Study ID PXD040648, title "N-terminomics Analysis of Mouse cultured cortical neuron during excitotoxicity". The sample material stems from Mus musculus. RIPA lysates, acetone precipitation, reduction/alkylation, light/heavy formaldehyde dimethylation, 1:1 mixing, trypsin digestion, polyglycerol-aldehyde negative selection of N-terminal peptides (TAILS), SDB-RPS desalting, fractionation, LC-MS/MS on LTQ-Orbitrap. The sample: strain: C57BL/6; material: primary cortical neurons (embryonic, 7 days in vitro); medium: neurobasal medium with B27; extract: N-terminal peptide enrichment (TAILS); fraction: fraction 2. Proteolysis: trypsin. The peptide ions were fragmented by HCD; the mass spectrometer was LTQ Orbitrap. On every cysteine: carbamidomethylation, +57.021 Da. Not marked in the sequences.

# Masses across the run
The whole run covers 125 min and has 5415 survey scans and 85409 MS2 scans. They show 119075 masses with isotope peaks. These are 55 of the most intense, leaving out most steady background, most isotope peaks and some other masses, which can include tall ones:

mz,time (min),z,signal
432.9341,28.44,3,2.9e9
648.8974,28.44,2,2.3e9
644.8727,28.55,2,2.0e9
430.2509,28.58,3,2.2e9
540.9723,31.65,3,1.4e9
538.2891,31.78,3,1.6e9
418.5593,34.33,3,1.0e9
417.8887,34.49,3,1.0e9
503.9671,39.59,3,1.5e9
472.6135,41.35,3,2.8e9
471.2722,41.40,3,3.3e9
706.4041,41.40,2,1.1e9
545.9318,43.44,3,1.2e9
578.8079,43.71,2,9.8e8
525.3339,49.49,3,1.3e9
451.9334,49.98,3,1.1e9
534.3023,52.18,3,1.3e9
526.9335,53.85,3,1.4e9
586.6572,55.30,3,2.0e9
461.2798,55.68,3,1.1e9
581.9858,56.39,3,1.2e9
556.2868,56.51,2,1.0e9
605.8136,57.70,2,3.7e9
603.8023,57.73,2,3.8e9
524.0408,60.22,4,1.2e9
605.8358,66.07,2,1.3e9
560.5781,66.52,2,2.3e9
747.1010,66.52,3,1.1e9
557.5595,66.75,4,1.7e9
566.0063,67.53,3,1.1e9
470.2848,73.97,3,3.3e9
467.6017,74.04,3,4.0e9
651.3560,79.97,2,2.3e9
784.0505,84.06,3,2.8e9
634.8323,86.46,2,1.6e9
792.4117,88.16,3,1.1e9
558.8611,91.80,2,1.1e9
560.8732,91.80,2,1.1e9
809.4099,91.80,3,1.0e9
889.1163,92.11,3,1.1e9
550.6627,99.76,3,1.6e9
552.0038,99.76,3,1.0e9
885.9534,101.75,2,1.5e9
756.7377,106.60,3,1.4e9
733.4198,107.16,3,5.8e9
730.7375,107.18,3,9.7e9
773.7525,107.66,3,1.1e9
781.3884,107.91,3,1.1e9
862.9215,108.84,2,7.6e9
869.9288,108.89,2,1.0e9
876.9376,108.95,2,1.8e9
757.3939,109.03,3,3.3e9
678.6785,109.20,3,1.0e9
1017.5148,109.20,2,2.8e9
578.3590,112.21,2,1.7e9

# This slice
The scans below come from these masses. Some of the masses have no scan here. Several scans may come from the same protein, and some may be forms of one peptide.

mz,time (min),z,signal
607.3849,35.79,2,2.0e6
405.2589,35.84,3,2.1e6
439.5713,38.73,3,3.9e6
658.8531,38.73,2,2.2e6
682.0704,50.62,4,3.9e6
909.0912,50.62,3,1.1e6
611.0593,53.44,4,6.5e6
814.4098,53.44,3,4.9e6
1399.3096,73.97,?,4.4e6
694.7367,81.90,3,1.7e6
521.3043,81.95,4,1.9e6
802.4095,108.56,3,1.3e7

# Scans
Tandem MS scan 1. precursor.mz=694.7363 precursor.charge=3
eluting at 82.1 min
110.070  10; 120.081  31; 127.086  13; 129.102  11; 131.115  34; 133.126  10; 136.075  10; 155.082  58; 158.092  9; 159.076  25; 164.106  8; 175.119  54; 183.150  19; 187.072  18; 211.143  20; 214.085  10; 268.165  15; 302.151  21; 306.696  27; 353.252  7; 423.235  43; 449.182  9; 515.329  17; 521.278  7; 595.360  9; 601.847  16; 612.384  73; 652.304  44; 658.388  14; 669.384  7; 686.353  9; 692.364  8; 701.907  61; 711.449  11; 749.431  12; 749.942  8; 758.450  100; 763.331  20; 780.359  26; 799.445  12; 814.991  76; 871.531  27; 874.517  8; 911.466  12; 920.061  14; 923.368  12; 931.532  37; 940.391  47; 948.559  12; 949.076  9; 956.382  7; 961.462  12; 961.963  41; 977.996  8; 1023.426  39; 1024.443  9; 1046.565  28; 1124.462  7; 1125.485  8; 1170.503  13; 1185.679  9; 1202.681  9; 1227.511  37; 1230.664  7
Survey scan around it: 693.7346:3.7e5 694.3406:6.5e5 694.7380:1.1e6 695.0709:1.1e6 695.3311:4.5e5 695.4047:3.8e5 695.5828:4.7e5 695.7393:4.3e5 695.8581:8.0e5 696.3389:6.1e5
First choice: DAGPLLISLK(me2)DGYVPPK(me2)SR [0.90]
Ion assignments: y1 175.119 | y4 515.329 | y5 612.384 | y5 2+ 306.696 | y6 711.449 | y7 874.517 | y8 931.532 | y9 1046.565 | y10 1202.681 | y10 2+ 601.847 | y11 2+ 658.388 | y12 2+ 701.907 | y13 2+ 758.450 | y14 2+ 814.991 | y15 2+ 871.531 | y16 2+ 920.061 | y17 2+ 948.559 | b2 187.072 | y1-NH3 158.092 | y5-NH3 595.360 | y13-NH3 2+ 749.942 | a2 159.076 | int(GP-CO) 127.086 | int(GP) 155.082 | int(PL-CO) 183.150 | int(PL) 211.143 | int(GPL) 268.165 | Imm-Y 136.075

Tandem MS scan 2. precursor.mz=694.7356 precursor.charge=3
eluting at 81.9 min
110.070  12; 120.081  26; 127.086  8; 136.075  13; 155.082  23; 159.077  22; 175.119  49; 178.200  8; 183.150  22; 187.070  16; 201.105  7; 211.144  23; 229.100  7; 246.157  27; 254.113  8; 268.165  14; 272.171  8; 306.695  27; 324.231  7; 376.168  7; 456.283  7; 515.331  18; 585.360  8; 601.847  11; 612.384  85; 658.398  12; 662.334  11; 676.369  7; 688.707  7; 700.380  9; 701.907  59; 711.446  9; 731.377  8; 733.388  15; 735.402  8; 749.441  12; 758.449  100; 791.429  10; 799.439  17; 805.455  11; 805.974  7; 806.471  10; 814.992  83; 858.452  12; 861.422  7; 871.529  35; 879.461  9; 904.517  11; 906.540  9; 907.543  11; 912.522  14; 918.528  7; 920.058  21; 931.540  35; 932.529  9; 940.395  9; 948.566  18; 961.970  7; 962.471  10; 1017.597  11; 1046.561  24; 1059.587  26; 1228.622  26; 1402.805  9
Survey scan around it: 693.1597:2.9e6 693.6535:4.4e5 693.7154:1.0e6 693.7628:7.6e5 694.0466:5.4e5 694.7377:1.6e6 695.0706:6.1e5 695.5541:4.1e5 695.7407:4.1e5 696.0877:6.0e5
Same precursor as scan 1 and at about the same time. The peaks in common include scan 1's y10 2+, y11 2+, y12 2+, y13 2+, y14 2+, y15 2+, y16 2+ and y17 2+.
First choice: DAGPLLISLK(me2)DGYVPPK(me2)SR [0.90]
Ion assignments: y1 175.119 | y4 515.331 | y5 612.384 | y5 2+ 306.695 | y6 711.446 | y8 931.540 | y9 1046.561 | y10 2+ 601.847 | y11 2+ 658.398 | y12 1402.805 | y12 2+ 701.907 | y13 2+ 758.449 | y14 2+ 814.992 | y15 2+ 871.529 | y16 2+ 920.058 | y17 2+ 948.566 | b2 187.070 | y13-H2O 2+ 749.441 | y14-H2O 2+ 805.974 | y14-NH3 2+ 806.471 | a2 159.077 | int(GP-CO) 127.086 | int(GP) 155.082 | int(PL-CO) 183.150 | int(PL) 211.144 | int(GPL) 268.165 | int(PLL) 324.231 | Imm-Y 136.075

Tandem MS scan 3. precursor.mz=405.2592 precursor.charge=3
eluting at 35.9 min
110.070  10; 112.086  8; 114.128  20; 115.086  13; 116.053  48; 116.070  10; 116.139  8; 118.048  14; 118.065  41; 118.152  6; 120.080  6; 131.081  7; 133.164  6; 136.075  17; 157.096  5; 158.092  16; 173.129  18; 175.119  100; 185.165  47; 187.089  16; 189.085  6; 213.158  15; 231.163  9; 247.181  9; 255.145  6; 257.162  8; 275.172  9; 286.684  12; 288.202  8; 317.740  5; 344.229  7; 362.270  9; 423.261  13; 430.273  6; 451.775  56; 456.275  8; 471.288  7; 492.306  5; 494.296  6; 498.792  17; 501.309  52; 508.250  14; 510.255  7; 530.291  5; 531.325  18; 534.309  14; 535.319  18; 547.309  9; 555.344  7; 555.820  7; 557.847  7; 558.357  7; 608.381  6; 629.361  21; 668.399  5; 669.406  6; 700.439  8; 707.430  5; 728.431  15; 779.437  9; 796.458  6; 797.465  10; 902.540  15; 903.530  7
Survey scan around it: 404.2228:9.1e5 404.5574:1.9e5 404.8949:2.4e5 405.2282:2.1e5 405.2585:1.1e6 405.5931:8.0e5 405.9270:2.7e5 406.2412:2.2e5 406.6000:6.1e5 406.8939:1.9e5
First choice: VLVGGTK(me2)TGVVR [0.90]
Ion assignments: y1 175.119 | y4 430.273 | y5 531.325 | y6 2+ 344.229 | y8 2+ 423.261 | y9 902.540 | y9 2+ 451.775 | y10 2+ 501.309 | y11 2+ 557.847 | b2 213.158 | y1-NH3 158.092 | y2-NH3 257.162 | y10-H2O 2+ 492.306 | a2 185.165 | int(VG) 157.096 | Imm-R-NH3 112.086

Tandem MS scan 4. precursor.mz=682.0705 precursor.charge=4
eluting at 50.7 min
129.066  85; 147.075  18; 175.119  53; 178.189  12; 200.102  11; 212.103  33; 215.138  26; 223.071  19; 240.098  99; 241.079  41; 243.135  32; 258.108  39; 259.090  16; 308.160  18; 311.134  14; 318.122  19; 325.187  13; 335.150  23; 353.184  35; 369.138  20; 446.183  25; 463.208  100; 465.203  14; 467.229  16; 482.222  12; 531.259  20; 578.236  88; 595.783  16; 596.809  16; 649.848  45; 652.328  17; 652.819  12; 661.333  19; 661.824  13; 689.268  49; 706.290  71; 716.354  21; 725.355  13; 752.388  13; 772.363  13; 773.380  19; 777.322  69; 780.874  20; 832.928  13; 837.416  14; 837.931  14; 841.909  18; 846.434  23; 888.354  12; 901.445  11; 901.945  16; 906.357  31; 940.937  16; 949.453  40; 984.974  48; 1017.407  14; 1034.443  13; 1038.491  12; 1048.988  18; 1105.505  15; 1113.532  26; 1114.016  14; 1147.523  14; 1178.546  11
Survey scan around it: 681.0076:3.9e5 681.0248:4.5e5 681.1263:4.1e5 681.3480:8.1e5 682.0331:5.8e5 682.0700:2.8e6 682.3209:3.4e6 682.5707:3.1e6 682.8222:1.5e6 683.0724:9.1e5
First choice: EQLEEQASQHRLELQEAQDQCR [0.99]
Ion assignments: y1 175.119 | y2 335.150 | y3 463.208 | y4 578.236 | y5 706.290 | y6 777.322 | y7 906.357 | y8 1034.443 | y9 1147.523 | y12 2+ 773.380 | y13 2+ 841.909 | y15 2+ 949.453 | y16 2+ 984.974 | y17 2+ 1048.988 | y18 2+ 1113.532 | b2 258.108 | b12 2+ 725.355 | b14 2+ 846.434 | y2-NH3 318.122 | y3-NH3 446.183 | y5-NH3 689.268 | y7-H2O 888.354 | y8-NH3 1017.407 | y15-NH3 2+ 940.937 | b2-H2O 240.098 | b2-NH3 241.079 | b3-H2O 353.184 | b4-H2O 482.222 | b12-H2O 2+ 716.354 | b13-H2O 2+ 780.874 | b14-H2O 2+ 837.416 | b15-H2O 2+ 901.445 | b15-NH3 2+ 901.945 | int(QA) 200.102 | int(LE-CO) 215.138 | int(LE) 243.135

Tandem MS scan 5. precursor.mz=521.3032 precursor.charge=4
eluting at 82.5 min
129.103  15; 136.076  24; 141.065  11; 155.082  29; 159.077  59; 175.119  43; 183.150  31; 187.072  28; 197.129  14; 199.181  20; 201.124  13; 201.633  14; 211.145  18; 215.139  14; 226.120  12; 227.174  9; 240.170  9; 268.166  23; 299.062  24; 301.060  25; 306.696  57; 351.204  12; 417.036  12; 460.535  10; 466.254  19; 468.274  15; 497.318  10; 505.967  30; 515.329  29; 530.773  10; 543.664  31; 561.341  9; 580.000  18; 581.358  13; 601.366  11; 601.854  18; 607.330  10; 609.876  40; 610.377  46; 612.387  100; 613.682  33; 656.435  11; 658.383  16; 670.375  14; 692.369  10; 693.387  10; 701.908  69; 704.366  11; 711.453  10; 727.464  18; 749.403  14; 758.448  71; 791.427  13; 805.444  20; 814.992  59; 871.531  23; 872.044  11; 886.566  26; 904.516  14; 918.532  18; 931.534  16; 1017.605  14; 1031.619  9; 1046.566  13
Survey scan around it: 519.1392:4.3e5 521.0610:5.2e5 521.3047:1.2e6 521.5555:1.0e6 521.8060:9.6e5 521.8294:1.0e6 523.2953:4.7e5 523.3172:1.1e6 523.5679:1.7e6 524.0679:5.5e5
The same neutral mass as scan 2, in a different charge state. The peaks in common include scan 2's y6, y8, y9, y10 2+, y12 2+, y13 2+, y14 2+ and y15 2+.
First choice: DAGPLLISLK(me2)DGYVPPK(me2)SR [0.90]
Ion assignments: y1 175.119 | y4 515.329 | y5 612.387 | y5 2+ 306.696 | y6 711.453 | y8 931.534 | y9 1046.566 | y10 2+ 601.854 | y12 2+ 701.908 | y12 3+ 468.274 | y13 2+ 758.448 | y13 3+ 505.967 | y14 2+ 814.992 | y14 3+ 543.664 | y15 2+ 871.531 | y15 3+ 581.358 | y16 4+ 460.535 | b2 187.072 | y4-H2O 497.318 | y12-NH3 2+ 693.387 | a2 159.077 | int(GP) 155.082 | int(PL-CO) 183.150 | int(VP) 197.129 | int(LL-CO) 199.181 | int(IS) 201.124 | int(PL) 211.145 | int(AGP) 226.120 | int(LL) 227.174 | int(GPL) 268.166 | Imm-Y 136.076

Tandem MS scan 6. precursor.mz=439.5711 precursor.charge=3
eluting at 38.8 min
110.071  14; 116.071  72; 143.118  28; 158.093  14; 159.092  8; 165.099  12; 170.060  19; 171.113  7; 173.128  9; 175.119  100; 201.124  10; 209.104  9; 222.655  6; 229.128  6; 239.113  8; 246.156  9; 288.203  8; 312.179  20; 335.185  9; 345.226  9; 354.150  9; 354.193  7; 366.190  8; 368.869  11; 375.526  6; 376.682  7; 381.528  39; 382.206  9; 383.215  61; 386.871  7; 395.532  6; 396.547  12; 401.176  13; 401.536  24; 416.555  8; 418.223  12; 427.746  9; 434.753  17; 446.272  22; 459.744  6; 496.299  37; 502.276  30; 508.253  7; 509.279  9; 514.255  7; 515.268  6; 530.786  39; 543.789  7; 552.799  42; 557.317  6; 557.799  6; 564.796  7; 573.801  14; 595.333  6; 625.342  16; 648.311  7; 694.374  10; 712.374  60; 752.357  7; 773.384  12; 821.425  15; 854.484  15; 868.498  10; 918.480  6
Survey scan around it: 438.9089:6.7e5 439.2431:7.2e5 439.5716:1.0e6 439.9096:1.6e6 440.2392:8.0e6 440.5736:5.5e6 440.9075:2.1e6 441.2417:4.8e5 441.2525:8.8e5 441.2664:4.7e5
First choice: GLEVNK(me2)CEIAR [0.85]
Ion assignments: y1 175.119 | y2 246.156 | y5 648.311 | y7 918.480 | y7 2+ 459.744 | y8 2+ 509.279 | y9 2+ 573.801 | b2 171.113 | y1-NH3 158.093 | y2-NH3 229.128 | y9-H2O 2+ 564.796 | a2 143.118

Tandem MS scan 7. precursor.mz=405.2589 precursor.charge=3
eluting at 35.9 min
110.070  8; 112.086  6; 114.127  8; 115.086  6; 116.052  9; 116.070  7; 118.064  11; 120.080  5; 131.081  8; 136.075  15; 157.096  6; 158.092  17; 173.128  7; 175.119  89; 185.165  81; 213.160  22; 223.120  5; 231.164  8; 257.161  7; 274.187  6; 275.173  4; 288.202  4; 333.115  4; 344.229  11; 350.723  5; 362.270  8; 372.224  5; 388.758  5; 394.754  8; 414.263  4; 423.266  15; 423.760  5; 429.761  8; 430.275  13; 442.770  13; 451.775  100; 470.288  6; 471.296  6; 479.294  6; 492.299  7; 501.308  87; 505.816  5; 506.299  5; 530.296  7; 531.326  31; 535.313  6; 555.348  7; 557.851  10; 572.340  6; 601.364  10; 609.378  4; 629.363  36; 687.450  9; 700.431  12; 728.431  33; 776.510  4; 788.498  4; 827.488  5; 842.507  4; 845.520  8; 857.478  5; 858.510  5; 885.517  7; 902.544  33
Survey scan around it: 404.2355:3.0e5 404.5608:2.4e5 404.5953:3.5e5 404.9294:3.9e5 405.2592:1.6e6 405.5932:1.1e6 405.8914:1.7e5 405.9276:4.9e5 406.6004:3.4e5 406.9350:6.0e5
The same precursor as scan 3 and at about the same time. The peaks in common include scan 3's y4, y5, y6 2+, y8 2+, y9, y9 2+, y10 2+ and y11 2+.
First choice: VLVGGTK(me2)TGVVR [0.90]
Ion assignments: y1 175.119 | y2 274.187 | y4 430.275 | y5 531.326 | y6 687.450 | y6 2+ 344.229 | y7 788.498 | y7 2+ 394.754 | y8 845.520 | y8 2+ 423.266 | y9 902.544 | y9 2+ 451.775 | y10 2+ 501.308 | y11 2+ 557.851 | b2 213.160 | y1-NH3 158.092 | y2-NH3 257.161 | y8-H2O 2+ 414.263 | y9-NH3 885.517 | y9-H2O 2+ 442.770 | y10-H2O 2+ 492.299 | a2 185.165 | int(VG) 157.096 | int(GGTK(me2)) 372.224 | Imm-R-NH3 112.086

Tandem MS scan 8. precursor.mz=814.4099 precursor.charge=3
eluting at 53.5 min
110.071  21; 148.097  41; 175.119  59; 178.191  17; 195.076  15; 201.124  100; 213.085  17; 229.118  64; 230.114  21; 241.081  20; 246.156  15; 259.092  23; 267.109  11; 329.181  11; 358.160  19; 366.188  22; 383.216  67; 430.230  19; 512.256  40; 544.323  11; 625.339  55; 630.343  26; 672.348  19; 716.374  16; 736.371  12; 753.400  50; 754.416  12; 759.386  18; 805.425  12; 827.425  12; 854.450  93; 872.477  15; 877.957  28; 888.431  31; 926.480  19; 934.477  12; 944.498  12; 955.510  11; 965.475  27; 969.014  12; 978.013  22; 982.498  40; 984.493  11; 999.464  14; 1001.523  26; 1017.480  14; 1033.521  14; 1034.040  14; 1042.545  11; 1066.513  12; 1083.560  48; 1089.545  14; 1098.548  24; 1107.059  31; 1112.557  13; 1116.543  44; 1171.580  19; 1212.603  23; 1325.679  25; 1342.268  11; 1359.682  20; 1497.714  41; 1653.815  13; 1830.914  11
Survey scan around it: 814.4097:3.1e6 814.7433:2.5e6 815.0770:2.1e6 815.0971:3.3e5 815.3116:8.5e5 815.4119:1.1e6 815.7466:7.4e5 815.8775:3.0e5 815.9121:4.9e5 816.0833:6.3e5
First choice: VEEESITK(me2)GDLETQTQLEHAR [0.90]
Ion assignments: y1 175.119 | y2 246.156 | y3 383.216 | y4 512.256 | y5 625.339 | y6 753.400 | y7 854.450 | y8 982.498 | y9 1083.560 | y10 1212.603 | y11 1325.679 | y13 1497.714 | y14 2+ 827.425 | y15 2+ 877.957 | y17 2+ 978.013 | y18 2+ 1042.545 | y19 2+ 1107.059 | y20 2+ 1171.580 | b2 229.118 | b3 358.160 | b8 944.498 | b9 1001.523 | b10 1116.543 | b17 2+ 965.475 | b19 2+ 1098.548 | y3-NH3 366.188 | y6-NH3 736.371 | y9-NH3 1066.513 | y17-H2O 2+ 969.014 | y18-H2O 2+ 1033.521 | y18-NH3 2+ 1034.040 | b8-H2O 926.480 | b9-NH3 984.493 | b19-H2O 2+ 1089.545 | a2 201.124 | int(TQ) 230.114 | int(EE-H2O) 241.081 | int(EE) 259.092 | int(EH) 267.109 | int(K(me2)GD) 329.181 | int(TK(me2)GD) 430.230 | Imm-H 110.071

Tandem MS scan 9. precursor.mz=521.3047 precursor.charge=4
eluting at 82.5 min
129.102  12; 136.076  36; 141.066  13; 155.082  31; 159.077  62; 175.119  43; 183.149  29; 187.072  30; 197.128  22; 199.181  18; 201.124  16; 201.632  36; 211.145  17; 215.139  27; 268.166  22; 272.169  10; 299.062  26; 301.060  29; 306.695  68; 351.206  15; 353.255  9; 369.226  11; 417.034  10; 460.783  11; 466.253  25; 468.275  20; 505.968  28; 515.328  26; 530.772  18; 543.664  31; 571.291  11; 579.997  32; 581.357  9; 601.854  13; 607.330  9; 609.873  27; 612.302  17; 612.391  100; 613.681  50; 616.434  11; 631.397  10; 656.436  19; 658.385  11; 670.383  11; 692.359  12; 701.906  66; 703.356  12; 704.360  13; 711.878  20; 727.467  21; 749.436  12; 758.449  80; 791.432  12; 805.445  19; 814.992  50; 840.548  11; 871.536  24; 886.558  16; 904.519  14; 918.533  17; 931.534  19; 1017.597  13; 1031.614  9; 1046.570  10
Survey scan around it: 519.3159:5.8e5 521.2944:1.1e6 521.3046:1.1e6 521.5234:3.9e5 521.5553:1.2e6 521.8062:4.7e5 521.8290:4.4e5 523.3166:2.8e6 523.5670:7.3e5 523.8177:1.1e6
The same neutral mass as scan 1, in a different charge state and at about the same time. Recurring here: scan 1's y8, y9, y10 2+, y11 2+, y12 2+, y13 2+, y14 2+ and y15 2+.
First choice: DAGPLLISLK(me2)DGYVPPK(me2)SR [0.90]
Ion assignments: y1 175.119 | y4 515.328 | y5 612.391 | y5 2+ 306.695 | y8 931.534 | y9 1046.570 | y10 2+ 601.854 | y11 2+ 658.385 | y12 2+ 701.906 | y12 3+ 468.275 | y13 2+ 758.449 | y13 3+ 505.968 | y14 2+ 814.992 | y14 3+ 543.664 | y15 2+ 871.536 | y15 3+ 581.357 | b2 187.072 | y13-H2O 2+ 749.436 | a2 159.077 | int(GP) 155.082 | int(PL-CO) 183.149 | int(VP) 197.128 | int(IS) 201.124 | int(PL) 211.145 | int(GPL) 268.166 | Imm-Y 136.076

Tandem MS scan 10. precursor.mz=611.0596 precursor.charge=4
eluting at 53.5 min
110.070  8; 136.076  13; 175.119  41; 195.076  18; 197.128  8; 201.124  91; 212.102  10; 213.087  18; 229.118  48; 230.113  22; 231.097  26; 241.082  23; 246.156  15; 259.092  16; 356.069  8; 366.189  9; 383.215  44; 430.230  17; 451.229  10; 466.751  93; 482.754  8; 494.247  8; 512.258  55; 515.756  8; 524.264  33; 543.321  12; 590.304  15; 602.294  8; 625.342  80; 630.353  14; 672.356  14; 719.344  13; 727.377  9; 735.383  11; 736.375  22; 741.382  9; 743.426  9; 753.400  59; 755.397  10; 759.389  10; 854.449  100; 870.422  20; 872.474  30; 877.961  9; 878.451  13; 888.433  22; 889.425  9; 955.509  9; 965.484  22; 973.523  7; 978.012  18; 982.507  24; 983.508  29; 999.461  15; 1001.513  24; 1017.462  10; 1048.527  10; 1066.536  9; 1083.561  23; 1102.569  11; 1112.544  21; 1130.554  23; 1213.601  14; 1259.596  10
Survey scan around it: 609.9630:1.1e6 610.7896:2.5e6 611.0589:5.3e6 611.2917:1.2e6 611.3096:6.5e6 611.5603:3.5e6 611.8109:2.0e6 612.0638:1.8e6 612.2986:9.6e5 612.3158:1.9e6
The same neutral mass as scan 8, at another charge and at about the same time. Recurring here: scan 8's y4, y5, y6, y7, y8, y9, y15 2+ and y17 2+.
First choice: VEEESITK(me2)GDLETQTQLEHAR [0.80]
Ion assignments: y1 175.119 | y2 246.156 | y3 383.215 | y4 512.258 | y5 625.342 | y6 753.400 | y7 854.449 | y8 982.507 | y9 1083.561 | y15 2+ 877.961 | y17 2+ 978.012 | b2 229.118 | b9 1001.513 | b17 2+ 965.484 | y3-NH3 366.189 | y4-H2O 494.247 | y6-NH3 736.375 | y8-H2O 2+ 482.754 | y9-NH3 1066.536 | b9-H2O 983.508 | a2 201.124 | a9 973.523 | int(TQ-H2O) 212.102 | int(ET-H2O) 213.087 | int(TQ) 230.113 | int(ET) 231.097 | int(EE-H2O) 241.082 | int(EE) 259.092 | int(TK(me2)GD) 430.230 | int(LEHA) 451.229 | Imm-H 110.070

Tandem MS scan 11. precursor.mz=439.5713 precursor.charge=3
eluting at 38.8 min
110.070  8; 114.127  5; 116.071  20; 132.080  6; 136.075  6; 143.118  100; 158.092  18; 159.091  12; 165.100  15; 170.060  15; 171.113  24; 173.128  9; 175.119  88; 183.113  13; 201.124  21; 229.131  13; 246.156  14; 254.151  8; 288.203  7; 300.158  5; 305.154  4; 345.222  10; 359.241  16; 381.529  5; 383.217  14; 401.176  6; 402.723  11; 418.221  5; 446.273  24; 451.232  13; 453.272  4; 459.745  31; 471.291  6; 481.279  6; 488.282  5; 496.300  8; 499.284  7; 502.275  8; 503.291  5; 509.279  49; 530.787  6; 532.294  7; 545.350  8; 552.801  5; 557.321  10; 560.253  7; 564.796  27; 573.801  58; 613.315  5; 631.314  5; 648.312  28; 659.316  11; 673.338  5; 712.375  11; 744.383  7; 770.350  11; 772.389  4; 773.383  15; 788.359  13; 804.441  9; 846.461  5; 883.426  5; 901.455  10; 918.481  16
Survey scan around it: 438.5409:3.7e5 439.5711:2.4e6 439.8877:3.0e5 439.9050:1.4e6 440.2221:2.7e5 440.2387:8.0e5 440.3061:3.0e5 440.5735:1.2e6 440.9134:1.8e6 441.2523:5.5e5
The same precursor as scan 6 and at about the same time. Recurring here: that scan's b2, y1, y2, y5, y7, y7 2+, y8 2+ and y9 2+.
First choice: GLEVNK(me2)CEIAR [0.90]
Ion assignments: y1 175.119 | y2 246.156 | y3 359.241 | y4 488.282 | y5 648.312 | y6 804.441 | y6 2+ 402.723 | y7 918.481 | y7 2+ 459.745 | y8 2+ 509.279 | y9 2+ 573.801 | b2 171.113 | b3 300.158 | y1-NH3 158.092 | y2-NH3 229.131 | y7-NH3 901.455 | y7-NH3 2+ 451.232 | y9-H2O 2+ 564.796 | a2 143.118 | int(EVNK(me2)) 499.284 | int(NK(me2)CE) 560.253

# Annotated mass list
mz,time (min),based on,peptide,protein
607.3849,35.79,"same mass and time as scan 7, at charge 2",VLVGGTK(me2)TGVVR,Clip2
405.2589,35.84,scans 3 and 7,VLVGGTK(me2)TGVVR,Clip2
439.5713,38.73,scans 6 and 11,GLEVNK(me2)CEIAR,Coro1a
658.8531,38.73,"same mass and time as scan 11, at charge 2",GLEVNK(me2)CEIAR,Coro1a
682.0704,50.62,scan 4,EQLEEQASQHRLELQEAQDQCR,Clip2
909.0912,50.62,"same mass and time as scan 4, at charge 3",EQLEEQASQHRLELQEAQDQCR,Clip2
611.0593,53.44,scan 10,VEEESITK(me2)GDLETQTQLEHAR (uncertain),"Clip2, if the peptide is right"
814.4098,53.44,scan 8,VEEESITK(me2)GDLETQTQLEHAR,Clip2
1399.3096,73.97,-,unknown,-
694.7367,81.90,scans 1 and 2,DAGPLLISLK(me2)DGYVPPK(me2)SR,Coro1a
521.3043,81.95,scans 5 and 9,DAGPLLISLK(me2)DGYVPPK(me2)SR,Coro1a
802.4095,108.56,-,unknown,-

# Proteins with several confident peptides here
- Scans 1, 2, 5, 6, 9 and 11: 2 peptides of Coronin-1A (Coro1a, O89053). These scans cover residues 326-336 and 384-402 of its 461 residues.
- Scans 3, 4, 7 and 8: 3 peptides of CAP-Gly domain-containing linker protein 2 (Clip2, Q9Z0H8). These scans cover residues 226-237, 450-470 and 706-727 of its 1047 residues. Scan 10 may belong here too.